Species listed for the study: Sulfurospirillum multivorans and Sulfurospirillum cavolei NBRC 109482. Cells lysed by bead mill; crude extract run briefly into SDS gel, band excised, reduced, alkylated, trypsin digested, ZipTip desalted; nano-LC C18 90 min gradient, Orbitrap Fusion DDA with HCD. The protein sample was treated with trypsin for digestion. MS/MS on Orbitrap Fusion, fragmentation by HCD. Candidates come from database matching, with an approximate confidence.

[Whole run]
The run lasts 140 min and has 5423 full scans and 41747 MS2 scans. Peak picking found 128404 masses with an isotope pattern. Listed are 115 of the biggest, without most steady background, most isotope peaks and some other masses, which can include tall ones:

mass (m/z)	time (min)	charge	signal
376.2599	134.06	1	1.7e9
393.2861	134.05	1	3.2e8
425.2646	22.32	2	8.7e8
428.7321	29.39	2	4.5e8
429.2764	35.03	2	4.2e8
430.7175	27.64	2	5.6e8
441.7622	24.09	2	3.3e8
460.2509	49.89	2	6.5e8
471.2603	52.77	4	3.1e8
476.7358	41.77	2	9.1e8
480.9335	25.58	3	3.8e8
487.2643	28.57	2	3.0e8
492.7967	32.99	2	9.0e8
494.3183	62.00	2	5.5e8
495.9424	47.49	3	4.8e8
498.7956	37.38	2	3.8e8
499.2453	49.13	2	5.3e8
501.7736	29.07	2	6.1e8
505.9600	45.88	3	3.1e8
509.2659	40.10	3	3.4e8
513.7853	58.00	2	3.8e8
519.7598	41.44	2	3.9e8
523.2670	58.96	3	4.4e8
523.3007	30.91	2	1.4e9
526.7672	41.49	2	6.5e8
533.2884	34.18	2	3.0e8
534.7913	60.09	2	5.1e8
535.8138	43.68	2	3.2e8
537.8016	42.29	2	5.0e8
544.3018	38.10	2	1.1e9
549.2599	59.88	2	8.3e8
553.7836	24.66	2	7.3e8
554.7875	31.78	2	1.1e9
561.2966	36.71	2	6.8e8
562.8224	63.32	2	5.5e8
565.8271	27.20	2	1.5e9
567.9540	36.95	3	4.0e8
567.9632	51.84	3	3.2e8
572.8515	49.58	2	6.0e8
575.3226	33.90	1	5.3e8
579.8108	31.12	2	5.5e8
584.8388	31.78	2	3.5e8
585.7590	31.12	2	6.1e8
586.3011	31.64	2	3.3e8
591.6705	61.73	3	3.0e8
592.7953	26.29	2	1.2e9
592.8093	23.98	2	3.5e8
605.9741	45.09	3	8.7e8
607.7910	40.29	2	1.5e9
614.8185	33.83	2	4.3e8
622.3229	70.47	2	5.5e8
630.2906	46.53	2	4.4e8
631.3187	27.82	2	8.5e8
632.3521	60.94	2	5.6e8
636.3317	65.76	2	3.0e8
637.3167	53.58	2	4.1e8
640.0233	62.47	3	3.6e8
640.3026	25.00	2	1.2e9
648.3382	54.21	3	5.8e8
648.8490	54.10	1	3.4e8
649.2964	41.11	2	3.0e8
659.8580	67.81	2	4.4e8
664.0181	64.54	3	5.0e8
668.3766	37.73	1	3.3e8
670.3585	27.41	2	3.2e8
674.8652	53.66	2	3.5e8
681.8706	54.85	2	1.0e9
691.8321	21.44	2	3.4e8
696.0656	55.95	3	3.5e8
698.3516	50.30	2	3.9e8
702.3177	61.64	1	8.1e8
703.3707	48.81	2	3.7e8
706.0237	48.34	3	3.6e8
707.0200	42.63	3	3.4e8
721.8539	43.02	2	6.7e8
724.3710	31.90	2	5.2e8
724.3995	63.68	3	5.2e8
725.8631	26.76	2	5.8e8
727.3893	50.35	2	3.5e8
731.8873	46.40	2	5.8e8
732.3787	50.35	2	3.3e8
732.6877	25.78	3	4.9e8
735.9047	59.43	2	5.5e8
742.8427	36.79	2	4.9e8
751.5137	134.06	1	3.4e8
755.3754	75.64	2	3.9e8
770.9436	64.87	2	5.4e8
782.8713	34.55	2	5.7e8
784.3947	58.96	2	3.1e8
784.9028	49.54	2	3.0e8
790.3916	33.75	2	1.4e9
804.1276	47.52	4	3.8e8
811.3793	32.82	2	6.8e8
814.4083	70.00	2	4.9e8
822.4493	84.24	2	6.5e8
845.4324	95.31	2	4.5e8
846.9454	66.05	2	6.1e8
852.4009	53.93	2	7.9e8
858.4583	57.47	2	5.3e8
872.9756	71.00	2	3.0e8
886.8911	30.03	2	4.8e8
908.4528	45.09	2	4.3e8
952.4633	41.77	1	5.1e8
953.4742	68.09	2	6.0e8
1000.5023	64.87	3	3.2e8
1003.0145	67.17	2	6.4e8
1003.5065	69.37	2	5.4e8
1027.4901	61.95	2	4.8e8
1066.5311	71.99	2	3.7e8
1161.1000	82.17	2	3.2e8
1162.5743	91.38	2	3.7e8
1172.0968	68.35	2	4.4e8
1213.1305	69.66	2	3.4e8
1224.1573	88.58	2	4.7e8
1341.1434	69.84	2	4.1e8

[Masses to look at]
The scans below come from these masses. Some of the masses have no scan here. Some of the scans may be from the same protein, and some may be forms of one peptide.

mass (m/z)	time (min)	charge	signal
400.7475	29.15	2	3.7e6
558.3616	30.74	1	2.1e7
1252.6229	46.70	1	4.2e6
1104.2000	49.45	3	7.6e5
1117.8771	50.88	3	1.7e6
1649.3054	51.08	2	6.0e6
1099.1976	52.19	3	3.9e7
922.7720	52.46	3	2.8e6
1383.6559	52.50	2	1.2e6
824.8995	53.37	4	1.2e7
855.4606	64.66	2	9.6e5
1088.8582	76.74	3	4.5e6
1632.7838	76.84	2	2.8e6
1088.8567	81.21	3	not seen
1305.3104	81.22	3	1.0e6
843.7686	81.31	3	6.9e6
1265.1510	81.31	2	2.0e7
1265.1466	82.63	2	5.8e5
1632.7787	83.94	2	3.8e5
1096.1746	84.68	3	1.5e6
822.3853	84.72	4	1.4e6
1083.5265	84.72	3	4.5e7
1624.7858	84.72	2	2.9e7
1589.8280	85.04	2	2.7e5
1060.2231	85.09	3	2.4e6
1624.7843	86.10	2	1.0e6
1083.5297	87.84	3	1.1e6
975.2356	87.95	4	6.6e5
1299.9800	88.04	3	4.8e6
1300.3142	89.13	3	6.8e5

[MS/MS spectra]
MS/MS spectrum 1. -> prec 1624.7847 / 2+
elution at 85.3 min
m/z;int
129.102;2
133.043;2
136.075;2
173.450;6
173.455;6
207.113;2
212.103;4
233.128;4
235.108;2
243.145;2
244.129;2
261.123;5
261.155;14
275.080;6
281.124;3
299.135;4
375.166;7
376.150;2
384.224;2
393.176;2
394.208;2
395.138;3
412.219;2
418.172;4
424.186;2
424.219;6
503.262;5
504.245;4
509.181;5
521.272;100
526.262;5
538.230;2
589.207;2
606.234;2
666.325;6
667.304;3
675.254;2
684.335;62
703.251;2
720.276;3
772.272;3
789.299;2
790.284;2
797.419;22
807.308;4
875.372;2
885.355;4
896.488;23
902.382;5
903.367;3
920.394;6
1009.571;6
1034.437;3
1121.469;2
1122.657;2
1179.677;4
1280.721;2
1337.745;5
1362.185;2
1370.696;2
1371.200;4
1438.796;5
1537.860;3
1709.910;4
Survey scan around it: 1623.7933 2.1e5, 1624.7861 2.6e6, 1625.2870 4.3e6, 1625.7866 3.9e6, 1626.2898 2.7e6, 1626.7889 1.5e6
Interpreted peaks: 129.102 y(1)-18, 133.043 Imm-C(cam), 136.075 Imm-Y, 207.113 a(2), 212.103 int NP, 233.128 int YP-28, 235.108 b(2), 243.145 y(2)-18, 244.129 y(2)-17, 261.123 int YP, 261.155 y(2), 275.080 int C(cam)N, 281.124 int PNS-18, 299.135 int PNS, 375.166 int PYN, 395.138 b(3), 412.219 int PNSI, 424.186 int YPY, 424.219 y(3), 503.262 y(4)-18, 504.245 y(4)-17, 509.181 b(4), 521.272 y(4), 526.262 int PNSIN, 538.230 int YPYN, 589.207 b(5)-17, 606.234 b(5), 667.304 y(5)-17, 684.335 y(5), 703.251 b(6)-17, 720.276 b(6), 789.299 b(7)-18, 790.284 b(7)-17, 797.419 y(6), 807.308 b(7), 896.488 y(7), 902.382 b(8)-18, 903.367 b(8)-17, 920.394 b(8), 1009.571 y(8), 1034.437 b(9), 1121.469 b(10), 1122.657 y(9), 1179.677 y(10), 1280.721 y(11), 1337.745 y(12), 1362.185 y(26)-17^2, 1370.696 y(26)^2, 1371.200 y(26)^2 iso1, 1438.796 y(13), 1537.860 y(14), 1709.910 y(16)
Putative peptide: SFC(cam)NPNSINSSSLMGDVTGTGLIVIYPYNK (prob. 0.99)

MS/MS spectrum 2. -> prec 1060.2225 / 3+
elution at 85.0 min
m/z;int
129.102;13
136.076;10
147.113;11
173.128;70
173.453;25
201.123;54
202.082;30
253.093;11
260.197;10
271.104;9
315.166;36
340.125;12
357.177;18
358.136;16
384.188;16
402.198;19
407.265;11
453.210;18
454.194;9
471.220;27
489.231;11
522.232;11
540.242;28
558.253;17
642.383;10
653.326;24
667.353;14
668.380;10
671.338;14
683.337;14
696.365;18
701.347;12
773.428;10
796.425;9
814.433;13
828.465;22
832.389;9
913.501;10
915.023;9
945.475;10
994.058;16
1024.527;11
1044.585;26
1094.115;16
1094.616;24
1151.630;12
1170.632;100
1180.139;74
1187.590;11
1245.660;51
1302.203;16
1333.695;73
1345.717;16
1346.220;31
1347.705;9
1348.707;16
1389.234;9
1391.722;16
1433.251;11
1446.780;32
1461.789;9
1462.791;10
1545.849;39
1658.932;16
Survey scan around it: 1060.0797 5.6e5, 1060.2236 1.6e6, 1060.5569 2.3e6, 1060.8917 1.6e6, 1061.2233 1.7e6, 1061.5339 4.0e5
Interpreted peaks: 129.102 y(1)-18, 136.076 Imm-Y, 147.113 y(1), 173.128 a(2), 201.123 b(2), 202.082 int NS, 260.197 y(2), 315.166 b(3), 384.188 b(4)-18, 402.198 b(4), 407.265 y(3), 471.220 b(5)-18, 489.231 b(5), 558.253 b(6)-18, 667.353 y(10)^2, 668.380 y(5), 671.338 b(7)-18, 773.428 y(12)^2, 915.023 y(15)^2, 994.058 y(17)^2, 1044.585 y(18)^2, 1094.115 y(19)^2, 1094.616 y(19)^2 iso1, 1151.630 y(20)^2, 1170.632 y(9), 1180.139 y(21)^2, 1245.660 y(22)^2, 1302.203 y(23)^2, 1333.695 y(10), 1345.717 y(24)^2, 1346.220 y(24)^2 iso1, 1389.234 y(25)^2, 1446.780 y(11), 1545.849 y(12), 1658.932 y(13)
Putative peptide: SINSSSLMGDVTGTGLIVIYPYNKNFFIK (prob. 0.99)

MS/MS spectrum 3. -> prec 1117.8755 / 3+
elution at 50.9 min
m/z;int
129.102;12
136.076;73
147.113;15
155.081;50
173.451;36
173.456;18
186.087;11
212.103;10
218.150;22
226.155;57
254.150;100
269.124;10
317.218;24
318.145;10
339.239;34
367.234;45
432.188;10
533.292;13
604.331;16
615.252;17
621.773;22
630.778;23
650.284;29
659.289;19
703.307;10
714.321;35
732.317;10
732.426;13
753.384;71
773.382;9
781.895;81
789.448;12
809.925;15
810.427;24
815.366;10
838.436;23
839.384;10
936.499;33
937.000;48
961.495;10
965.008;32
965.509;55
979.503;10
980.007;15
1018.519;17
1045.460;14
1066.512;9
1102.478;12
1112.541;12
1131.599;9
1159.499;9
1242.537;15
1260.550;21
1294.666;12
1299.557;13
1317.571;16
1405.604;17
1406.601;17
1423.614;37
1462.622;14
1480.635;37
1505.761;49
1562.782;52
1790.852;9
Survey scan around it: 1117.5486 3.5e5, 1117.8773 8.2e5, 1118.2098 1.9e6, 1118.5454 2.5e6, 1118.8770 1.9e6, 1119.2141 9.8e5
Interpreted peaks: 129.102 y(1)-18, 136.076 Imm-Y, 147.113 y(1), 155.081 int PG, 186.087 b(2), 212.103 int PN, 218.150 y(2), 254.150 int PGV, 269.124 int PNG, 317.218 y(3), 318.145 int YPG, 367.234 int PGVL, 432.188 int PNGY, 533.292 y(5), 604.331 y(6), 615.252 b(5), 621.773 b(11)-18^2, 630.778 b(11)^2, 703.307 b(12)-18^2, 714.321 b(6), 773.382 y(14)-17^2, 781.895 y(14)^2, 789.448 y(7), 815.366 b(7), 838.436 y(15)^2, 965.008 y(18)^2, 965.509 y(18)^2 iso1, 1018.519 y(9), 1045.460 b(9), 1131.599 y(10), 1159.499 b(10), 1242.537 b(11)-18, 1260.550 b(11), 1294.666 y(11), 1405.604 b(12)-18, 1406.601 b(12)-18 iso1, 1423.614 b(12), 1562.782 y(14)
Putative peptide: ANYEHVTTENTYPGVLPNGYLNDK(cam)ATDVAK (prob. 0.65); ANYEHVTTENTYPGVLPNGYLND(cam)KATDVAK (prob. 0.10)
Localization is not certain.

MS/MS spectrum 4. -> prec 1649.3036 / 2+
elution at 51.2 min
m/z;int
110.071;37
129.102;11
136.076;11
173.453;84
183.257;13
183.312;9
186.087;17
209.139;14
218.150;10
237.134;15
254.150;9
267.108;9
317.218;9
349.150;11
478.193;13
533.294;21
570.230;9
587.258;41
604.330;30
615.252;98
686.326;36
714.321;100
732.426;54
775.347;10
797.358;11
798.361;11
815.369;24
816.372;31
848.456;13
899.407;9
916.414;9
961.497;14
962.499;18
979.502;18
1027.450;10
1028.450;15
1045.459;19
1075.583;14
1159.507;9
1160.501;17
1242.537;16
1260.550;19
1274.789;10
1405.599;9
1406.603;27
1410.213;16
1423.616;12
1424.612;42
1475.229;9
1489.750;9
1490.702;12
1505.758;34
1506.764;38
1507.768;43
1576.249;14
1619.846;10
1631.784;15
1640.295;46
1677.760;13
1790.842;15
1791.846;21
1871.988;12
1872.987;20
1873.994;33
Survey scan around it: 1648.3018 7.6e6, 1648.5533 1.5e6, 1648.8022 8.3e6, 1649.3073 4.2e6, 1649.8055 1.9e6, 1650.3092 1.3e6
Interpreted peaks: 110.071 Imm-H, 129.102 y(1)-18, 136.076 Imm-Y, 186.087 b(2), 209.139 int HV-28, 218.150 y(2), 237.134 int HV, 254.150 int PGV, 267.108 int EH, 317.218 y(3), 349.150 b(3), 478.193 b(4), 533.294 y(5), 587.258 a(5), 604.330 y(6), 615.252 b(5), 686.326 a(6), 714.321 b(6), 732.426 y(7), 797.358 b(7)-18, 798.361 b(7)-18 iso1, 815.369 b(7), 816.372 b(7) iso1, 916.414 b(8), 961.497 y(9), 962.499 y(9) iso1, 1027.450 b(9)-18, 1028.450 b(9)-18 iso1, 1045.459 b(9), 1159.507 b(10), 1160.501 b(10) iso1, 1242.537 b(11)-18, 1260.550 b(11), 1405.599 b(12)-18, 1406.603 b(12)-18 iso1, 1423.616 b(12), 1424.612 b(12) iso1, 1505.758 y(14), 1506.764 y(14) iso1, 1507.768 y(14) iso2, 1871.988 y(18), 1872.987 y(18) iso1, 1873.994 y(18) iso2
Putative peptide: ANYEHVTTENTYPGVLPNGYLNDKATDVAK with an M+3 precursor (prob. 0.80); ANYEHVTTENTYPGVLPN(deam)GYLNDKATDVAK with an M+2 precursor (prob. 0.15)
The extra dalton could be deamidation or an isotope peak.

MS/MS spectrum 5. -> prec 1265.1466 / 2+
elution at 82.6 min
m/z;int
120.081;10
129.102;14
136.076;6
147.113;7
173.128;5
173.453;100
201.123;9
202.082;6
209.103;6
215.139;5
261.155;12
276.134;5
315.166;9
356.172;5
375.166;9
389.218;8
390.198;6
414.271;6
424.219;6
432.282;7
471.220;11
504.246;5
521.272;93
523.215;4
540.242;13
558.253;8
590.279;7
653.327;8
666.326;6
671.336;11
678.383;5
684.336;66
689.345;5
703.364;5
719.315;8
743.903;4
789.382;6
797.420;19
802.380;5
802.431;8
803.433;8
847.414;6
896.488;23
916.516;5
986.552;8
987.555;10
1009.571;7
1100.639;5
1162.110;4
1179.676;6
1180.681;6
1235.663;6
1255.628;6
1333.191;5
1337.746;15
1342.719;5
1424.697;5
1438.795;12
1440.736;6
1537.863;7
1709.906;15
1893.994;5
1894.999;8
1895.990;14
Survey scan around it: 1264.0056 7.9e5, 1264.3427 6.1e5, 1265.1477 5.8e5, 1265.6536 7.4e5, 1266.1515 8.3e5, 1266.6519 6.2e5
Compared with scan 2, this peptide measures about 649.37 Da lighter. Recurring here: that scan's b(2), b(3) and y(1). Moved by the same mass: that scan's y(9) to 521.272 (y(4) here), y(10) to 684.336 (y(5) here), y(11) to 797.420 (y(6) here), y(12) to 896.488 (y(7) here), y(13) to 1009.571 (y(8) here).
Interpreted peaks: 129.102 y(1)-18, 136.076 Imm-Y, 147.113 y(1), 173.128 a(2), 201.123 b(2), 202.082 int NS, 261.155 y(2), 315.166 b(3), 375.166 int PYN, 424.219 y(3), 471.220 b(5)-18, 504.246 y(4)-17, 521.272 y(4), 558.253 b(6)-18, 671.336 b(7)-18, 684.336 y(5), 689.345 b(7), 797.420 y(6), 802.380 b(8)-18, 896.488 y(7), 1009.571 y(8), 1179.676 y(10), 1180.681 y(10) iso1, 1337.746 y(12), 1438.795 y(13), 1537.863 y(14), 1709.906 y(16)
Putative peptide: SINSSSLMGDVTGTGLIVIYPYNK (prob. 0.99)

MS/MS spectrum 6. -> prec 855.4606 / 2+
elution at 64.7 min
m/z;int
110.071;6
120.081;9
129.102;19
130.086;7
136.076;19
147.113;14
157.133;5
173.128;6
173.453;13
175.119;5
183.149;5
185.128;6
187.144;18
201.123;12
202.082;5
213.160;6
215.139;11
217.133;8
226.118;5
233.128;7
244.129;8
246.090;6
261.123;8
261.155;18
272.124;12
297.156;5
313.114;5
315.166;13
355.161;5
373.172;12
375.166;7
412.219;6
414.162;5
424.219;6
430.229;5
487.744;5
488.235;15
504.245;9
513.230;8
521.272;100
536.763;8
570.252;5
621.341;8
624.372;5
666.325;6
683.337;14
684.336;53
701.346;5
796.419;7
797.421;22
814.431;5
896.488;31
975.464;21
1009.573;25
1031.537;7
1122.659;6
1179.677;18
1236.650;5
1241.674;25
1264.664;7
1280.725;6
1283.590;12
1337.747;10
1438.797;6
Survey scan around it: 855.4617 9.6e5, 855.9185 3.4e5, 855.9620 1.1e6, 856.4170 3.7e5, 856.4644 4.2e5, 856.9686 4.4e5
Relative to scan 5, the neutral mass is about 819.37 Da lighter. Shared peaks include scan 5's y(4), y(5), y(6), y(7), y(8), y(10), y(12) and y(13).
Interpreted peaks: 129.102 y(1)-18, 130.086 y(1)-17, 136.076 Imm-Y, 147.113 y(1), 173.128 int VT-28, 201.123 int VT, 213.160 int IV, 233.128 int YP-28, 244.129 a(3), 261.123 int YP, 261.155 y(2), 272.124 b(3), 355.161 b(4)-18, 373.172 b(4), 375.166 int PYN, 424.219 y(3), 504.245 y(4)-17, 513.230 b(6)-18, 521.272 y(4), 570.252 b(7)-18, 683.337 b(8)-18, 684.336 y(5), 701.346 b(8), 796.419 b(9)-18, 797.421 y(6), 814.431 b(9), 896.488 y(7), 1009.573 y(8), 1122.659 y(9), 1179.677 y(10), 1280.725 y(11), 1337.747 y(12), 1438.797 y(13)
Putative peptide: GDVTGTGLIVIYPYNK (prob. 0.99)

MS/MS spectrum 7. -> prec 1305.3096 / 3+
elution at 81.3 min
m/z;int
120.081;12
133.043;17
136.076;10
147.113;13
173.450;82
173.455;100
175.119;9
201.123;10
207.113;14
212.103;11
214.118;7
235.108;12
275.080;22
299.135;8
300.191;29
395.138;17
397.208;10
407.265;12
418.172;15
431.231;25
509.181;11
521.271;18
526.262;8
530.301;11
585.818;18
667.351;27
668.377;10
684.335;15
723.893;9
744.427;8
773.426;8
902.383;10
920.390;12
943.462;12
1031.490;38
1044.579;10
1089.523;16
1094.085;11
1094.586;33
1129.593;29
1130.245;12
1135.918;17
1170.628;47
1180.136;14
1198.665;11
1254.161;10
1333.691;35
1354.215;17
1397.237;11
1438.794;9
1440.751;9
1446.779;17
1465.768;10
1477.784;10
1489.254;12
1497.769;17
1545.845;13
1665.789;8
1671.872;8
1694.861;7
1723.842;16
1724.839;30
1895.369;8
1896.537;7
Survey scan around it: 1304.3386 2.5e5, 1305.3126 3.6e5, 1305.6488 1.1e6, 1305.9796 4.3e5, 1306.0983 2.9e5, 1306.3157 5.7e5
Against scan 1, this peptide measures about 665.35 Da heavier. The peaks in common include that scan's b(2), b(3), b(4) and b(8).
Interpreted peaks: 120.081 Imm-F, 133.043 Imm-C(cam), 136.076 Imm-Y, 147.113 y(1), 207.113 a(2), 235.108 b(2), 299.135 int PNS, 395.138 b(3), 407.265 y(3), 509.181 b(4), 526.262 int PNSIN, 585.818 y(9)^2, 667.351 y(10)^2, 668.377 y(5), 723.893 y(11)^2, 773.426 y(12)^2, 902.383 b(8)-18, 920.390 b(8), 1044.579 y(18)^2, 1170.628 y(9), 1180.136 y(21)^2, 1333.691 y(10), 1397.237 y(25)^2, 1440.751 y(26)^2, 1446.779 y(11), 1465.768 y(27)-64^2, 1489.254 y(27)-17^2, 1497.769 y(27)^2, 1545.845 y(12), 1694.861 y(31)-17^2
Putative peptide: SFC(cam)NPNSINSSSLM(ox)GDVTGTGLIVIYPYNKNFFIK (prob. 0.90)

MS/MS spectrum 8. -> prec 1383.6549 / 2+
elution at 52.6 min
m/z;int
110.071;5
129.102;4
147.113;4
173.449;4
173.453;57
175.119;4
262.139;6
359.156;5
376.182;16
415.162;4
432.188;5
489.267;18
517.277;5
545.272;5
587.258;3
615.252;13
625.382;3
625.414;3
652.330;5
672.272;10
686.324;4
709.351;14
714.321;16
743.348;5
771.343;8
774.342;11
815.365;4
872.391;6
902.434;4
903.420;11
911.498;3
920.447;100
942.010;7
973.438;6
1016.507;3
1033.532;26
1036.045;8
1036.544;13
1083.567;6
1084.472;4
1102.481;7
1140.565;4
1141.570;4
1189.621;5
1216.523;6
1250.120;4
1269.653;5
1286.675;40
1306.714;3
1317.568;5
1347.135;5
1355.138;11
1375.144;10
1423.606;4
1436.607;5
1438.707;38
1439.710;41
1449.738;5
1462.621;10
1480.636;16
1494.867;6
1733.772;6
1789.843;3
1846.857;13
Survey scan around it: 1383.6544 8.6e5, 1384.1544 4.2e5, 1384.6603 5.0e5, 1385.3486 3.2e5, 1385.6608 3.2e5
Interpreted peaks: 110.071 Imm-H, 129.102 y(1)-18, 147.113 y(1), 262.139 y(2), 359.156 y(3)-17, 376.182 y(3), 432.188 int PNGY, 489.267 y(4), 545.272 int PNGYL, 652.330 y(5), 672.272 b(5), 709.351 y(6), 743.348 a(6), 771.343 b(6), 872.391 b(7), 902.434 y(8)-18, 903.420 y(8)-17, 920.447 y(8), 973.438 b(8), 1016.507 y(9)-17, 1033.532 y(9), 1084.472 b(9)-18, 1102.481 b(9), 1189.621 y(11), 1216.523 b(10), 1269.653 y(12)-17, 1286.675 y(12), 1317.568 b(11), 1375.144 parent-17^2, 1449.738 y(13), 1462.621 b(12)-18, 1480.636 b(12), 1733.772 b(15), 1846.857 b(16)
Putative peptide: ANYEH(cam)VTTENTYPGVLPNGYLNDK (prob. 0.65)

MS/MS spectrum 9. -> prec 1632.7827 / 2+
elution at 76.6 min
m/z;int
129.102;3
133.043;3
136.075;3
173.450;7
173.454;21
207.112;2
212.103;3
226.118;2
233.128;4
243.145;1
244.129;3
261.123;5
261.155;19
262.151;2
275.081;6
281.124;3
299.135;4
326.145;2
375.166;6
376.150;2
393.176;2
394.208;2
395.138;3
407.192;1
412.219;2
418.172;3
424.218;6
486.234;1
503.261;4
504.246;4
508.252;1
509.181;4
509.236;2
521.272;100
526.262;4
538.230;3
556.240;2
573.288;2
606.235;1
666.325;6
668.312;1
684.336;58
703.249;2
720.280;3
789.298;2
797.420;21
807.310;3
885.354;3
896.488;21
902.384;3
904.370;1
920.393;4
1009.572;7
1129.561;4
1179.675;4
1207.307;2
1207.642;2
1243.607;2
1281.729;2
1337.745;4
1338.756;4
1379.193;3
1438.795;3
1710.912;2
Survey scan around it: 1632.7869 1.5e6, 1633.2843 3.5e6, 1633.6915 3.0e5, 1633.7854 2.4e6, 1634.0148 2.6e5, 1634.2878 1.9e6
Compared with scan 1, this peptide measures about 16.00 Da heavier. Shared peaks include scan 1's y(4), y(5), y(6), y(7), y(8), y(10), y(12) and y(13).
Interpreted peaks: 129.102 y(1)-18, 133.043 Imm-C(cam), 136.075 Imm-Y, 207.112 a(2), 212.103 int NP, 233.128 int YP-28, 243.145 y(2)-18, 244.129 y(2)-17, 261.123 int YP, 261.155 y(2), 275.081 int C(cam)N, 281.124 int PNS-18, 299.135 int PNS, 326.145 int NPN, 375.166 int PYN, 376.150 int NSSS, 395.138 b(3), 407.192 y(3)-17, 412.219 int PNSI, 424.218 y(3), 503.261 y(4)-18, 504.246 y(4)-17, 509.181 b(4), 521.272 y(4), 526.262 int PNSIN, 538.230 int YPYN, 606.235 b(5), 684.336 y(5), 703.249 b(6)-17, 720.280 b(6), 789.298 b(7)-18, 797.420 y(6), 807.310 b(7), 896.488 y(7), 902.384 b(8)-18, 920.393 b(8), 1009.572 y(8), 1179.675 y(10), 1337.745 y(12), 1338.756 y(12) iso1, 1438.795 y(13)
Putative peptide: SFC(cam)NPNSINSSSLM(ox)GDVTGTGLIVIYPYNK (prob. 0.99)

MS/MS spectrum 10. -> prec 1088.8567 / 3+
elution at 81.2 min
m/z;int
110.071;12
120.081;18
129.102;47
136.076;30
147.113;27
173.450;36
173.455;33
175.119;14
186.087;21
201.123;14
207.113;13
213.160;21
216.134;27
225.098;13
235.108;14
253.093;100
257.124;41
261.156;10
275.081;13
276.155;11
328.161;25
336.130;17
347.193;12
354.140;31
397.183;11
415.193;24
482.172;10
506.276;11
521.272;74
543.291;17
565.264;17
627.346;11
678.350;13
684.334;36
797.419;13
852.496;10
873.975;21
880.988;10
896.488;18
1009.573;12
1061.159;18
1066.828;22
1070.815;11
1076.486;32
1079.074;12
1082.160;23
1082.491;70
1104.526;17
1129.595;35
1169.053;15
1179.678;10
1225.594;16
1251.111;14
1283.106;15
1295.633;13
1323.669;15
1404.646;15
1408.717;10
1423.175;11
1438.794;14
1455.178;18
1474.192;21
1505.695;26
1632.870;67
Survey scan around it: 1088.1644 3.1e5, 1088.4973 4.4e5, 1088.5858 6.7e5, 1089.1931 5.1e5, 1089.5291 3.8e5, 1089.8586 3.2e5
Same neutral mass as scan 9, at another charge, but 5 min later. The peaks in common include scan 9's y(2), y(4), y(5), y(6), y(7), y(8), y(10) and y(13).
Interpreted peaks: 120.081 Imm-F, 129.102 y(1)-18, 136.076 Imm-Y, 147.113 y(1), 207.113 a(2), 235.108 b(2), 261.156 y(2), 521.272 y(4), 684.334 y(5), 797.419 y(6), 896.488 y(7), 1009.573 y(8), 1179.678 y(10), 1438.794 y(13)
Putative peptide: SFC(cam)NPNSINSSSLM(ox)GDVTGTGLIVIYPYNK (prob. 0.90)
Apparently also in the isolation window: ANAASKPVITATQMLLSMAEK (2+, m/z 1088.08): 186.087 b(2), 257.124 b(3), 276.155 y(2), 328.161 b(4), 347.193 y(3), 415.193 b(5), 543.291 b(6), 565.264 y(5), 678.350 y(6), 852.496 b(9), 1323.669 y(12), 1632.870 y(15)

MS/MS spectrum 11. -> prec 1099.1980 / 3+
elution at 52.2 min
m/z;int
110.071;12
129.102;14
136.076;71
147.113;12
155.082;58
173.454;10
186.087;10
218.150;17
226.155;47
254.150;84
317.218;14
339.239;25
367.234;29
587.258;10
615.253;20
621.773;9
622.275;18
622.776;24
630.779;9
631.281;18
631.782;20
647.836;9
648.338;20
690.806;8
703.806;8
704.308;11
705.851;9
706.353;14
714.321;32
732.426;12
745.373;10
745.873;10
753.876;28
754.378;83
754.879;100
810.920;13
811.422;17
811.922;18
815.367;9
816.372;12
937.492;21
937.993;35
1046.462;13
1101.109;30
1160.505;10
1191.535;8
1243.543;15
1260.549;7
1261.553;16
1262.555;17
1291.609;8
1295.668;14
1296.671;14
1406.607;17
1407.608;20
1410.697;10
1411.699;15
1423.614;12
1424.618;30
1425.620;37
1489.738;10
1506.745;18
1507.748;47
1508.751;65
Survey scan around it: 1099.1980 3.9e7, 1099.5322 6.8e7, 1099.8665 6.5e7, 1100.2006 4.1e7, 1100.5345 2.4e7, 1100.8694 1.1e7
Interpreted peaks: 110.071 Imm-H, 129.102 y(1)-18, 136.076 Imm-Y, 147.113 y(1), 186.087 b(2), 218.150 y(2), 254.150 int PGV, 317.218 y(3), 367.234 int PGVL, 587.258 a(5), 615.253 b(5), 621.773 b(11)-18^2, 630.779 b(11)^2, 647.836 y(12)^2, 714.321 b(6), 732.426 y(7), 753.876 y(14)^2, 815.367 b(7), 1260.549 b(11), 1423.614 b(12), 1506.745 y(14)
Putative peptide: ANYEHVTTENTYPGVLPN(deam)GYLNDKATDVAK (prob. 0.70); ANYEHVTTENTYPGVLPNGYLN(deam)DKATDVAK (prob. 0.15)
Localization is not certain.

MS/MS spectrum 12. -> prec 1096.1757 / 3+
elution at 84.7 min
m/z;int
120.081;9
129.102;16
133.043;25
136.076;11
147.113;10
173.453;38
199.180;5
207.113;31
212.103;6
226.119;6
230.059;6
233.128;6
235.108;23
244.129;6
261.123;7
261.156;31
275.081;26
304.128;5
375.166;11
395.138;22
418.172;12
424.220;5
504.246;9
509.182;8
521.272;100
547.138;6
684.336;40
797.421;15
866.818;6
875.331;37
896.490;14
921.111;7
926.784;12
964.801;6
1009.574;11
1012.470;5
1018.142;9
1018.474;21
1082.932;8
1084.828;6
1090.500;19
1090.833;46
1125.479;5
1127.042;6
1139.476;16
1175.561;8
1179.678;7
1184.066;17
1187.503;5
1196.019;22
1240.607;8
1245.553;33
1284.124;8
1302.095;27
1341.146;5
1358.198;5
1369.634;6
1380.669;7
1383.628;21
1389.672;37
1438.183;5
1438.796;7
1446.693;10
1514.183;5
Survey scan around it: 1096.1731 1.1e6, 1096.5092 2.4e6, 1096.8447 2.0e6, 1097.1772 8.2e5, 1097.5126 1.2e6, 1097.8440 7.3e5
Compared with scan 1, this peptide measures about 37.95 Da heavier. Shared peaks include scan 1's y(3), y(4), y(5), y(6), y(7), y(8), y(10) and y(13). Moved by the same mass, divided by the ion's charge: that scan's y(26)^2 to 1389.672.
Interpreted peaks: 120.081 Imm-F, 129.102 y(1)-18, 133.043 Imm-C(cam), 136.076 Imm-Y, 147.113 y(1), 207.113 a(2), 212.103 int NP, 233.128 int YP-28, 235.108 b(2), 244.129 y(2)-17, 261.123 int YP, 261.156 y(2), 275.081 int C(cam)N, 375.166 int PYN, 395.138 b(3), 424.220 y(3), 504.246 y(4)-17, 509.182 b(4), 521.272 y(4), 684.336 y(5), 797.421 y(6), 896.490 y(7), 964.801 y(27)^3, 1009.574 y(8), 1018.142 y(28)^3, 1018.474 y(28)^3 iso1, 1090.500 parent-17^3, 1090.833 parent-17^3 iso1, 1127.042 y(21)^2, 1175.561 y(22)-17^2, 1179.678 y(10), 1184.066 y(22)^2, 1240.607 y(23)^2, 1284.124 y(24)^2, 1341.146 y(25)^2, 1380.669 y(26)-18^2, 1389.672 y(26)^2, 1438.183 y(27)-17^2, 1438.796 y(13), 1446.693 y(27)^2
Putative peptide: SFC(cam)NPNSINSSSLMGDVTGTGLIVIYPYNK with a calcium ion in place of two protons (+37.947 Da) (unlocalised) (prob. 0.90)

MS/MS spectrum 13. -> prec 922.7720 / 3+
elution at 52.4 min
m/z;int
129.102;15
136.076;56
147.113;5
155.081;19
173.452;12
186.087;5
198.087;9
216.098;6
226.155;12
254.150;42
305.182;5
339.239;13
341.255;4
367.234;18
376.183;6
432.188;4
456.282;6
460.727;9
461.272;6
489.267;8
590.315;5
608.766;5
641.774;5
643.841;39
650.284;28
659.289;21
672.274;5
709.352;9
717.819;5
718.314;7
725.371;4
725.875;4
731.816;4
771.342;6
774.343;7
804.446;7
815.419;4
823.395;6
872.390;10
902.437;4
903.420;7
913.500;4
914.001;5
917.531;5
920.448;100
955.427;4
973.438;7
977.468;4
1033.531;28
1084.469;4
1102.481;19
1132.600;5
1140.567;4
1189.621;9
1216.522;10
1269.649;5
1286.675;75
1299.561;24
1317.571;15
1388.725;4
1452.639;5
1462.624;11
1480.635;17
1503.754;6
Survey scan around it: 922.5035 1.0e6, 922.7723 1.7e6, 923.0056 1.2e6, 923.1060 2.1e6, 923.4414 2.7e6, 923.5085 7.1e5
Interpreted peaks: 129.102 y(1)-18, 136.076 Imm-Y, 147.113 y(1), 155.081 int PG, 186.087 b(2), 198.087 int NT-18, 216.098 int NT, 254.150 int PGV, 367.234 int PGVL, 376.183 y(3), 432.188 int PNGY, 460.727 y(8)^2, 489.267 y(4), 608.766 b(10)^2, 643.841 y(12)^2, 650.284 b(11)-18^2, 659.289 b(11)^2, 672.274 b(5), 709.352 y(6), 725.371 y(13)^2, 725.875 y(13)^2 iso1, 731.816 b(12)-18^2, 771.342 b(6), 823.395 y(7), 872.390 b(7), 902.437 y(8)-18, 903.420 y(8)-17, 920.448 y(8), 955.427 b(8)-18, 973.438 b(8), 1033.531 y(9), 1084.469 b(9)-18, 1102.481 b(9), 1132.600 y(10), 1189.621 y(11), 1216.522 b(10), 1269.649 y(12)-17, 1286.675 y(12), 1299.561 b(11)-18, 1317.571 b(11), 1452.639 a(12), 1462.624 b(12)-18, 1480.635 b(12)
Putative peptide: ANYEH(cam)VTTENTYPGVLPNGYLNDK (prob. 0.70)

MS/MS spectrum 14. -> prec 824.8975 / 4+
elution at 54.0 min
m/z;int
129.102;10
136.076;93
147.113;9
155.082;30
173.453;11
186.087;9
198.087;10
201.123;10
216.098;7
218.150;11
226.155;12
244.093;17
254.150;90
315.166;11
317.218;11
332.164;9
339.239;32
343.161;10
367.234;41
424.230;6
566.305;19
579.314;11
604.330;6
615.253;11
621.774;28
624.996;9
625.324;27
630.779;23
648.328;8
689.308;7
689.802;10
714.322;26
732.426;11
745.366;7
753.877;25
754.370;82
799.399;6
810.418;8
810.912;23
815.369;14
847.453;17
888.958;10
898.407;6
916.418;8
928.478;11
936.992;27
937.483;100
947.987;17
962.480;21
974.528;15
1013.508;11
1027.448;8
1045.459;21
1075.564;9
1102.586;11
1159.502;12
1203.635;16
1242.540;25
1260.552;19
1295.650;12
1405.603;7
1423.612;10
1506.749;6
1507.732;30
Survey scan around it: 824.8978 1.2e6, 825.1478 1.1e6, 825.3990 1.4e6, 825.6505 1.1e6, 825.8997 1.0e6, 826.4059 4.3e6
Interpreted peaks: 129.102 y(1)-18, 136.076 Imm-Y, 147.113 y(1), 155.082 int PG, 186.087 b(2), 198.087 int NT-18, 201.123 y(2)-17, 216.098 int NT, 218.150 y(2), 244.093 int EN, 254.150 int PGV, 315.166 int DKA, 317.218 y(3), 367.234 int PGVL, 424.230 y(8)^2, 604.330 y(6), 615.253 b(5), 621.774 b(11)-18^2, 624.996 y(18)^3, 630.779 b(11)^2, 648.328 y(12)^2, 714.322 b(6), 732.426 y(7), 745.366 y(14)-17^2, 753.877 y(14)^2, 810.418 y(15)^2, 810.912 y(15)^2 iso1, 815.369 b(7), 847.453 y(8), 898.407 b(8)-18, 916.418 b(8), 928.478 y(18)-17^2, 936.992 y(18)^2, 962.480 y(9), 1027.448 b(9)-18, 1045.459 b(9), 1075.564 y(10), 1159.502 b(10), 1242.540 b(11)-18, 1260.552 b(11), 1295.650 y(12), 1405.603 b(12)-18, 1423.612 b(12), 1506.749 y(14)
Putative peptide: ANYEHVTTENTYPGVLPNGYLN(deam)DKATDVAK with an M+1 precursor (prob. 0.90)

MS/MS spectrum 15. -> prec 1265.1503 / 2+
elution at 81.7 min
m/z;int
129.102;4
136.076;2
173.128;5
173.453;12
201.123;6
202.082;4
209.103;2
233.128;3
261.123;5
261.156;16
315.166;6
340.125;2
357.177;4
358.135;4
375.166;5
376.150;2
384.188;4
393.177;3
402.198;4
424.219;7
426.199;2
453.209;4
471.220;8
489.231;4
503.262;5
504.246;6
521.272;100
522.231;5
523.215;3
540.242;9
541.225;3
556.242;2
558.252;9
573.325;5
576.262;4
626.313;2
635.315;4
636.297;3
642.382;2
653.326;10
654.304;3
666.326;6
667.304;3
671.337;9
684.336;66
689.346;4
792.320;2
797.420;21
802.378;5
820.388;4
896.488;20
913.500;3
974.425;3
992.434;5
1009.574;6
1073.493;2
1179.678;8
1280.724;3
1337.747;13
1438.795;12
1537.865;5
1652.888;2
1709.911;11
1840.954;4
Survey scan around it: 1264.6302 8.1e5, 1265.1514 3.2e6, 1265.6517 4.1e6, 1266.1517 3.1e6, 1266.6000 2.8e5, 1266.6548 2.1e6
The same precursor as scan 5. The peaks in common include scan 5's y(6), y(7), y(8), y(10), y(12), y(13), y(14) and y(16).
Interpreted peaks: 129.102 y(1)-18, 136.076 Imm-Y, 173.128 a(2), 201.123 b(2), 202.082 int NS, 233.128 int YP-28, 261.123 int YP, 261.156 y(2), 315.166 b(3), 375.166 int PYN, 384.188 b(4)-18, 402.198 b(4), 424.219 y(3), 471.220 b(5)-18, 489.231 b(5), 503.262 y(4)-18, 504.246 y(4)-17, 521.272 y(4), 558.252 b(6)-18, 576.262 b(6), 667.304 y(5)-17, 671.337 b(7)-18, 684.336 y(5), 689.346 b(7), 797.420 y(6), 802.378 b(8)-18, 820.388 b(8), 896.488 y(7), 974.425 b(10)-18, 992.434 b(10), 1009.574 y(8), 1073.493 b(11)-18, 1179.678 y(10), 1280.724 y(11), 1337.747 y(12), 1438.795 y(13), 1537.865 y(14), 1652.888 y(15), 1709.911 y(16), 1840.954 y(17)
Putative peptide: SINSSSLMGDVTGTGLIVIYPYNK (prob. 0.99)

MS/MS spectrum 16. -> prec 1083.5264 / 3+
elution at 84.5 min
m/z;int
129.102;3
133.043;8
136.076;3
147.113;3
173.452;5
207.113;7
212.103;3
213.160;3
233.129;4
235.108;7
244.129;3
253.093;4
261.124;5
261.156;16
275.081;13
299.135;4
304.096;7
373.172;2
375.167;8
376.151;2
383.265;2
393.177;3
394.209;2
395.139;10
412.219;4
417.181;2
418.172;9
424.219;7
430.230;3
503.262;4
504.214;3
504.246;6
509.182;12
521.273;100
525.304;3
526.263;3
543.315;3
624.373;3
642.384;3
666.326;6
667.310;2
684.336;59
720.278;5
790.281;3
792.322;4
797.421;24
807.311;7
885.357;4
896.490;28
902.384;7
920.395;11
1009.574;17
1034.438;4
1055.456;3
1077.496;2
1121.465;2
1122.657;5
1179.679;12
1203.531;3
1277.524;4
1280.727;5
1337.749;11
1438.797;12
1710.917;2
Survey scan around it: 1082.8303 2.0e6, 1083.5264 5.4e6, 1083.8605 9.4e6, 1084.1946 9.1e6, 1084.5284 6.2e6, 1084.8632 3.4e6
The same neutral mass as scan 1, in a different charge state. The peaks in common include scan 1's y(6), y(7), y(8), y(9), y(10), y(11), y(12) and y(13).
Interpreted peaks: 129.102 y(1)-18, 133.043 Imm-C(cam), 136.076 Imm-Y, 147.113 y(1), 207.113 a(2), 212.103 int NP, 213.160 int IV, 233.129 int YP-28, 235.108 b(2), 244.129 y(2)-17, 261.124 int YP, 261.156 y(2), 275.081 int C(cam)N, 299.135 int PNS, 304.096 int MGD, 373.172 int GDVT, 375.167 int PYN, 383.265 int GLIV, 395.139 b(3), 412.219 int PNSI, 417.181 int LMGD, 424.219 y(3), 503.262 y(4)-18, 504.246 y(4)-17, 509.182 b(4), 521.273 y(4), 526.263 int PNSIN, 667.310 y(5)-17, 684.336 y(5), 720.278 b(6), 790.281 b(7)-17, 797.421 y(6), 807.311 b(7), 896.490 y(7), 902.384 b(8)-18, 920.395 b(8), 1009.574 y(8), 1034.438 b(9), 1121.465 b(10), 1122.657 y(9), 1179.679 y(10), 1277.524 b(12)-18, 1280.727 y(11), 1337.749 y(12), 1438.797 y(13)
Putative peptide: SFC(cam)NPNSINSSSLMGDVTGTGLIVIYPYNK (prob. 0.99)

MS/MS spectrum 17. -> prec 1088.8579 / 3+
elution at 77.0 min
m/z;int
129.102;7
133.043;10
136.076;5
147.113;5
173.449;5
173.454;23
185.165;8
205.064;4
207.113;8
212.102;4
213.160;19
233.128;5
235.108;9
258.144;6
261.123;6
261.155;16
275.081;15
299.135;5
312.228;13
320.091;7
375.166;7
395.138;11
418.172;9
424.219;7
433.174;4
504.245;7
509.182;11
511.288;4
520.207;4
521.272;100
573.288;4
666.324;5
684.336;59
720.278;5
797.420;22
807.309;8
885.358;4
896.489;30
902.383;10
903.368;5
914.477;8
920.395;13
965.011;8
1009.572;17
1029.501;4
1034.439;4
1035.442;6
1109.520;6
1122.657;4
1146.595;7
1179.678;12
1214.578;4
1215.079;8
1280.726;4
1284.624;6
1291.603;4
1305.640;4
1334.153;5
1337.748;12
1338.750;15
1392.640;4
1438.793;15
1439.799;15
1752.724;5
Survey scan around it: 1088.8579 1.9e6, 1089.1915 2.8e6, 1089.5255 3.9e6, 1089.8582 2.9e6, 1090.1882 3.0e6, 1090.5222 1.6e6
The same neutral mass as scan 9, in a different charge state and at about the same time. The peaks in common include that scan's y(4), y(5), y(6), y(7), y(8), y(10), y(12) and y(13).
Interpreted peaks: 129.102 y(1)-18, 133.043 Imm-C(cam), 136.076 Imm-Y, 147.113 y(1), 185.165 int IV-28, 205.064 int M(ox)G, 207.113 a(2), 212.102 int NP, 213.160 int IV, 233.128 int YP-28, 235.108 b(2), 258.144 int VTG, 261.123 int YP, 261.155 y(2), 275.081 int C(cam)N, 299.135 int PNS, 320.091 int M(ox)GD, 375.166 int PYN, 395.138 b(3), 424.219 y(3), 433.174 int LM(ox)GD, 504.245 y(4)-17, 509.182 b(4), 521.272 y(4), 684.336 y(5), 720.278 b(6), 797.420 y(6), 807.309 b(7), 896.489 y(7), 902.383 b(8)-18, 903.368 b(8)-17, 920.395 b(8), 1009.572 y(8), 1034.439 b(9), 1122.657 y(9), 1179.678 y(10), 1280.726 y(11), 1337.748 y(12), 1338.750 y(12) iso1, 1438.793 y(13), 1439.799 y(13) iso1
Putative peptide: SFC(cam)NPNSINSSSLM(ox)GDVTGTGLIVIYPYNK (prob. 0.99)

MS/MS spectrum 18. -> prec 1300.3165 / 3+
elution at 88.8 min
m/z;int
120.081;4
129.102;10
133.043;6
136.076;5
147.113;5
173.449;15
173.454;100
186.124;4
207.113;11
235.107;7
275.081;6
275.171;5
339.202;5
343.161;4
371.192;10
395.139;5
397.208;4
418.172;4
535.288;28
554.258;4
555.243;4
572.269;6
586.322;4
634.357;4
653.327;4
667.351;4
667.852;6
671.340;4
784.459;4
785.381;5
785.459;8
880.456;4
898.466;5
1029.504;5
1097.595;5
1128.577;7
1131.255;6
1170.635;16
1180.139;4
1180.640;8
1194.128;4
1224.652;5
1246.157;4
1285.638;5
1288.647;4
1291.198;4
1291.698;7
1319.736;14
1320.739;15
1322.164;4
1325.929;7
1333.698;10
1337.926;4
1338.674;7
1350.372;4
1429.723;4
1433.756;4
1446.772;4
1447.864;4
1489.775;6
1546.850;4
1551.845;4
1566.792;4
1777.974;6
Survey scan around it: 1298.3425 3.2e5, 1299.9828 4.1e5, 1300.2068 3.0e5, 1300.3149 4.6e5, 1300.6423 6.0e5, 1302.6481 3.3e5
Interpreted peaks: 120.081 Imm-F, 129.102 y(1)-18, 133.043 Imm-C(cam), 136.076 Imm-Y, 147.113 y(1), 207.113 a(2), 235.107 b(2), 395.139 b(3), 667.351 y(10)^2, 667.852 y(10)^2 iso1, 1170.635 y(9), 1180.139 y(21)^2, 1180.640 y(21)^2 iso1, 1333.698 y(10), 1446.772 y(11), 1489.775 y(27)^2
Putative peptide: SFC(cam)NPNSINSSSLMGDVTGTGLIVIYPYNKNFFIK with an M+1 precursor (prob. 0.55)

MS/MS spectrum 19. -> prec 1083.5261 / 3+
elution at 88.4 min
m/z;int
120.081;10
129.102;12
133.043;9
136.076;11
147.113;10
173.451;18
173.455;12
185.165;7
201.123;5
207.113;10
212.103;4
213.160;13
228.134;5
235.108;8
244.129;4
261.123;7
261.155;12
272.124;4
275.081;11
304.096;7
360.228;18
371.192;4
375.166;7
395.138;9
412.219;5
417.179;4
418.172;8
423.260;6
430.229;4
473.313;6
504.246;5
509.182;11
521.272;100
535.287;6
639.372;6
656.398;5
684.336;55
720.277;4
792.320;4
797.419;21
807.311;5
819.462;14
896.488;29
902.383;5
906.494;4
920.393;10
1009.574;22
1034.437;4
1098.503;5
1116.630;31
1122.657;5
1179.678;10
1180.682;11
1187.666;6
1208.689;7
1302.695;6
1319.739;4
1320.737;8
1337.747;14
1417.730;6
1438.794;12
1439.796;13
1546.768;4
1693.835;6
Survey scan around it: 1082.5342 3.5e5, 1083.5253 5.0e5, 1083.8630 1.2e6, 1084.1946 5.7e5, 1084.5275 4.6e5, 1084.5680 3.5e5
Same precursor as scan 16, but 4 min later. Shared peaks include scan 16's y(5), y(6), y(7), y(8), y(9), y(10), y(12) and y(13).
Interpreted peaks: 120.081 Imm-F, 129.102 y(1)-18, 133.043 Imm-C(cam), 136.076 Imm-Y, 147.113 y(1), 185.165 int IV-28, 201.123 int SI, 207.113 a(2), 212.103 int NP, 213.160 int IV, 228.134 int IN, 235.108 b(2), 244.129 y(2)-17, 261.123 int YP, 261.155 y(2), 272.124 int GDV, 275.081 int C(cam)N, 304.096 int MGD, 375.166 int PYN, 395.138 b(3), 412.219 int PNSI, 417.179 int LMGD, 504.246 y(4)-17, 509.182 b(4), 521.272 y(4), 684.336 y(5), 720.277 b(6), 797.419 y(6), 807.311 b(7), 896.488 y(7), 902.383 b(8)-18, 920.393 b(8), 1009.574 y(8), 1034.437 b(9), 1122.657 y(9), 1179.678 y(10), 1180.682 y(10) iso1, 1319.739 y(12)-18, 1337.747 y(12), 1438.794 y(13), 1439.796 y(13) iso1
Putative peptide: SFC(cam)NPNSINSSSLMGDVTGTGLIVIYPYNK (prob. 0.99)

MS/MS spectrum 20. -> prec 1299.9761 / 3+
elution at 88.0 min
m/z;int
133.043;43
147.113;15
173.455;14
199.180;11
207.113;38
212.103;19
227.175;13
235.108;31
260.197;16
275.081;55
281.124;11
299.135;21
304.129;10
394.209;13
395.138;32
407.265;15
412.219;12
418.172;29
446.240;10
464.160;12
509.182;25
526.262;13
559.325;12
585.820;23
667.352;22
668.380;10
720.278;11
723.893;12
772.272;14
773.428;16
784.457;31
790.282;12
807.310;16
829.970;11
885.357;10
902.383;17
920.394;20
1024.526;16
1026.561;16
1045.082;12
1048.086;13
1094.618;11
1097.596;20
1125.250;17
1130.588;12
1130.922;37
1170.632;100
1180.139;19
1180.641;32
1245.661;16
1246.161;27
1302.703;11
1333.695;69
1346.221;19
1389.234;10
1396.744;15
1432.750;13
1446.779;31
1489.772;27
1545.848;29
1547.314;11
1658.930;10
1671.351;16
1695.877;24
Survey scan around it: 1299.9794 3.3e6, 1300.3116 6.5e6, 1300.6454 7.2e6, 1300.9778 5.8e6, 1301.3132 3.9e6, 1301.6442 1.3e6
Compared with scan 7, this peptide measures about 16.00 Da lighter. Recurring here: scan 7's y(9)^2, y(10), y(10)^2, y(11), y(11)^2, y(12), y(12)^2 and y(21)^2. Shifted by that mass, divided by the ion's charge: that scan's y(25)^2 to 1389.234, y(26)^2 to 1432.750, y(27)^2 to 1489.772.
Interpreted peaks: 133.043 Imm-C(cam), 147.113 y(1), 199.180 int LI-28, 207.113 a(2), 212.103 int NP, 227.175 int LI, 235.108 b(2), 260.197 y(2), 275.081 int C(cam)N, 281.124 int PNS-18, 299.135 int PNS, 395.138 b(3), 407.265 y(3), 412.219 int PNSI, 509.182 b(4), 526.262 int PNSIN, 585.820 y(9)^2, 667.352 y(10)^2, 668.380 y(5), 720.278 b(6), 723.893 y(11)^2, 773.428 y(12)^2, 790.282 b(7)-17, 807.310 b(7), 829.970 y(13)^2, 902.383 b(8)-18, 920.394 b(8), 1170.632 y(9), 1180.139 y(21)^2, 1180.641 y(21)^2 iso1, 1245.661 y(22)^2, 1246.161 y(22)^2 iso1, 1333.695 y(10), 1389.234 y(25)^2, 1432.750 y(26)^2, 1446.779 y(11), 1489.772 y(27)^2, 1545.848 y(12), 1658.930 y(13)
Putative peptide: SFC(cam)NPNSINSSSLMGDVTGTGLIVIYPYNKNFFIK (prob. 0.99)

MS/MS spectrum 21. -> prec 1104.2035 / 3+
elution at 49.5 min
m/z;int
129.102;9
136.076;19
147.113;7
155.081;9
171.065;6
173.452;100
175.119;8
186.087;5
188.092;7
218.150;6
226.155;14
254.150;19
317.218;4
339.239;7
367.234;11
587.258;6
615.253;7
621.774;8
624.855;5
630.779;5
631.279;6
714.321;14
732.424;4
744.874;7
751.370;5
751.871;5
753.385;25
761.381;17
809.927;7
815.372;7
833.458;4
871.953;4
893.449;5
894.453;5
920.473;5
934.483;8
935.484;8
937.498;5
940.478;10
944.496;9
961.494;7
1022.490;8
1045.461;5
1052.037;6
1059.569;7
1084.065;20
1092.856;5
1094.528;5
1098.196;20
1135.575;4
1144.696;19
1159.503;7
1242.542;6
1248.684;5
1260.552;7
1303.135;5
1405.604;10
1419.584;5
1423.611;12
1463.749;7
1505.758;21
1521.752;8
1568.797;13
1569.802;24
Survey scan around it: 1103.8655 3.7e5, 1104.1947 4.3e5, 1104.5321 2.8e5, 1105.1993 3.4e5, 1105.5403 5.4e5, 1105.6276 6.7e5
Interpreted peaks: 129.102 y(1)-18, 136.076 Imm-Y, 147.113 y(1), 186.087 b(2), 218.150 y(2), 317.218 y(3), 367.234 int GVLP, 587.258 a(5), 615.253 b(5), 621.774 b(11)-18^2, 630.779 b(11)^2, 631.279 b(11)^2 iso1, 714.321 b(6), 732.424 y(7), 744.874 y(14)-17^2, 753.385 y(14)^2, 809.927 y(15)^2, 815.372 b(7), 935.484 y(18)-18^2, 944.496 y(18)^2, 961.494 y(9), 1045.461 b(9), 1098.196 parent-18^3, 1159.503 b(10), 1242.542 b(11)-18, 1260.552 b(11), 1405.604 b(12)-18, 1423.611 b(12), 1505.758 y(14)
Putative peptide: ANYEHVTTENTYP(ox)GVLPNGYLNDKATDVAK (prob. 0.70)

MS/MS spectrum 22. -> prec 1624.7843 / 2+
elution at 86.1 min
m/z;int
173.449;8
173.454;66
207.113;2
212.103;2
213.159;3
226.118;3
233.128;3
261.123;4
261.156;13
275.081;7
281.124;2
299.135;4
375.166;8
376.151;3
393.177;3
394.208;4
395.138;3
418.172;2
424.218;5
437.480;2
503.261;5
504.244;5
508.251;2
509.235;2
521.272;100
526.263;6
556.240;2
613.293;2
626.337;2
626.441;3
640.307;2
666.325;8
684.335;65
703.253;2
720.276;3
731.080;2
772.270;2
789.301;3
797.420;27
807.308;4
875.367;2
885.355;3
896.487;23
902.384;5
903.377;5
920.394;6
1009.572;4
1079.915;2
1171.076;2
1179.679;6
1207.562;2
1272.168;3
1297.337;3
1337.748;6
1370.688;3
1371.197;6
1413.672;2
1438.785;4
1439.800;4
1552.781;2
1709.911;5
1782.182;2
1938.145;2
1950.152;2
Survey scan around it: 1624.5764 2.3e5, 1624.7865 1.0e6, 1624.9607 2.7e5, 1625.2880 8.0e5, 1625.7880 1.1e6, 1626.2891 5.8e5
Same precursor as scan 1. Recurring here: that scan's y(6), y(7), y(8), y(10), y(12), y(13), y(16) and y(26)^2.
Interpreted peaks: 207.113 a(2), 212.103 int NP, 213.159 int IV, 233.128 int YP-28, 261.123 int YP, 261.156 y(2), 275.081 int C(cam)N, 281.124 int PNS-18, 299.135 int PNS, 375.166 int PYN, 395.138 b(3), 424.218 y(3), 503.261 y(4)-18, 504.244 y(4)-17, 521.272 y(4), 526.263 int PNSIN, 613.293 int PNSINS, 684.335 y(5), 703.253 b(6)-17, 720.276 b(6), 789.301 b(7)-18, 797.420 y(6), 807.308 b(7), 896.487 y(7), 902.384 b(8)-18, 920.394 b(8), 1009.572 y(8), 1179.679 y(10), 1337.748 y(12), 1370.688 y(26)^2, 1371.197 y(26)^2 iso1, 1438.785 y(13), 1439.800 y(13) iso1, 1709.911 y(16)
Putative peptide: SFC(cam)NPNSINSSSLMGDVTGTGLIVIYPYNK (prob. 0.99)

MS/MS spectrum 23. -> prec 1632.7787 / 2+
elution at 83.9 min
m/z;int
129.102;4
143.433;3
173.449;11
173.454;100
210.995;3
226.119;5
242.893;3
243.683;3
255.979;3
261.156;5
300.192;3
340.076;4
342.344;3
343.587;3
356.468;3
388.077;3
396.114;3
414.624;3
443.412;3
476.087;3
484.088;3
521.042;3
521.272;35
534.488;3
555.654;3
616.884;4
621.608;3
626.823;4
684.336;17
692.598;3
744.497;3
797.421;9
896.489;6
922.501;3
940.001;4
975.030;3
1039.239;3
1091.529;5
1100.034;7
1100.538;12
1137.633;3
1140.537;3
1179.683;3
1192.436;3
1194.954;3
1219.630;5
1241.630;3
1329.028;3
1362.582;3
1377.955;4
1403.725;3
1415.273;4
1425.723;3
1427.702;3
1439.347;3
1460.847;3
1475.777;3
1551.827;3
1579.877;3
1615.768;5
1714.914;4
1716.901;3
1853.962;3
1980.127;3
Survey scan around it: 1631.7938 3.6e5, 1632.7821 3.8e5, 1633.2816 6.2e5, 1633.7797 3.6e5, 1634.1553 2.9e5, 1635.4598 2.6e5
Same neutral mass as scan 10, in a different charge state, but 3 min later. Shared peaks include that scan's y(2), y(4), y(5), y(6), y(7) and y(10).
Interpreted peaks: 129.102 y(1)-18, 261.156 y(2), 521.272 y(4), 684.336 y(5), 797.421 y(6), 896.489 y(7), 1179.683 y(10)
Putative peptide: SFC(cam)NPNSINSSSLM(ox)GDVTGTGLIVIYPYNK (prob. 0.60)

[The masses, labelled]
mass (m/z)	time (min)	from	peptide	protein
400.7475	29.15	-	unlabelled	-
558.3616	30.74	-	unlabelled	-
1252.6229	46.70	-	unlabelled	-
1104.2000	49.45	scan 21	ANYEHVTTENTYP(ox)GVLPNGYLNDKATDVAK (uncertain)	Porin (A0AA86DZD5), if the peptide is right
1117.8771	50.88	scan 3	ANYEHVTTENTYPGVLPNGYLNDK(cam)ATDVAK (uncertain)	Porin (A0AA86DZD5), if the peptide is right
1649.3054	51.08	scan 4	ANYEHVTTENTYPGVLPNGYLNDKATDVAK with an M+3 precursor (uncertain)	Porin (A0AA86DZD5)
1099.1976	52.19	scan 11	ANYEHVTTENTYPGVLPN(deam)GYLNDKATDVAK (site uncertain)	Porin (A0AA86DZD5)
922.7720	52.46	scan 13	ANYEH(cam)VTTENTYPGVLPNGYLNDK (uncertain)	Porin (A0AA86DZD5), if the peptide is right
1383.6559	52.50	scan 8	ANYEH(cam)VTTENTYPGVLPNGYLNDK (uncertain)	Porin (A0AA86DZD5), if the peptide is right
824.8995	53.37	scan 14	ANYEHVTTENTYPGVLPNGYLN(deam)DKATDVAK with an M+1 precursor	Porin (A0AA86DZD5)
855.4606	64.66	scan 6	GDVTGTGLIVIYPYNK	Porin (A0AA86DZD5)
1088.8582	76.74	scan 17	SFC(cam)NPNSINSSSLM(ox)GDVTGTGLIVIYPYNK	Porin (A0AA86DZD5)
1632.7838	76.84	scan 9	SFC(cam)NPNSINSSSLM(ox)GDVTGTGLIVIYPYNK	Porin (A0AA86DZD5)
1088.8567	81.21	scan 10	SFC(cam)NPNSINSSSLM(ox)GDVTGTGLIVIYPYNK	Porin (A0AA86DZD5)
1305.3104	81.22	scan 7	SFC(cam)NPNSINSSSLM(ox)GDVTGTGLIVIYPYNKNFFIK	Porin (A0AA86DZD5)
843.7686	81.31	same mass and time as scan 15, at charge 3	SINSSSLMGDVTGTGLIVIYPYNK	Porin (A0AA86DZD5)
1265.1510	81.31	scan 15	SINSSSLMGDVTGTGLIVIYPYNK	Porin (A0AA86DZD5)
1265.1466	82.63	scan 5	SINSSSLMGDVTGTGLIVIYPYNK	Porin (A0AA86DZD5)
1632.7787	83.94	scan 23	SFC(cam)NPNSINSSSLM(ox)GDVTGTGLIVIYPYNK (uncertain)	Porin (A0AA86DZD5), if the peptide is right
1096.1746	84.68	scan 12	SFC(cam)NPNSINSSSLMGDVTGTGLIVIYPYNK + a calcium ion in place of two protons (+37.947 Da) (site open)	Porin (A0AA86DZD5)
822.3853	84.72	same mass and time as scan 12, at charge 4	SFC(cam)NPNSINSSSLMGDVTGTGLIVIYPYNK with a calcium ion in place of two protons (+37.947 Da); the site is not settled	Porin (A0AA86DZD5)
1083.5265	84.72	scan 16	SFC(cam)NPNSINSSSLMGDVTGTGLIVIYPYNK	Porin (A0AA86DZD5)
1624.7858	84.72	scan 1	SFC(cam)NPNSINSSSLMGDVTGTGLIVIYPYNK	Porin (A0AA86DZD5)
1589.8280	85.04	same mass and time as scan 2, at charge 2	SINSSSLMGDVTGTGLIVIYPYNKNFFIK	Porin (A0AA86DZD5)
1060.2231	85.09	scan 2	SINSSSLMGDVTGTGLIVIYPYNKNFFIK	Porin (A0AA86DZD5)
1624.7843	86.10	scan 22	SFC(cam)NPNSINSSSLMGDVTGTGLIVIYPYNK	Porin (A0AA86DZD5)
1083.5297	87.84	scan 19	SFC(cam)NPNSINSSSLMGDVTGTGLIVIYPYNK	Porin (A0AA86DZD5)
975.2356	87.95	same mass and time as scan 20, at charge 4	SFC(cam)NPNSINSSSLMGDVTGTGLIVIYPYNKNFFIK	Porin (A0AA86DZD5)
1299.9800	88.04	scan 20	SFC(cam)NPNSINSSSLMGDVTGTGLIVIYPYNKNFFIK	Porin (A0AA86DZD5)
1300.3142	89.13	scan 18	SFC(cam)NPNSINSSSLMGDVTGTGLIVIYPYNKNFFIK with an M+1 precursor (uncertain)	Porin (A0AA86DZD5), if the peptide is right

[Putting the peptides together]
- Scans 1, 2, 4, 5, 6, 7, 9, 10, 11, 12, 14, 15, 16, 17, 19, 20 and 22: 6 peptides of Porin (SMUL_3013, A0AA86DZD5). These scans cover residues 345-409 of its 416 residues. Scans 3, 8, 13, 18, 21 and 23 may belong here too.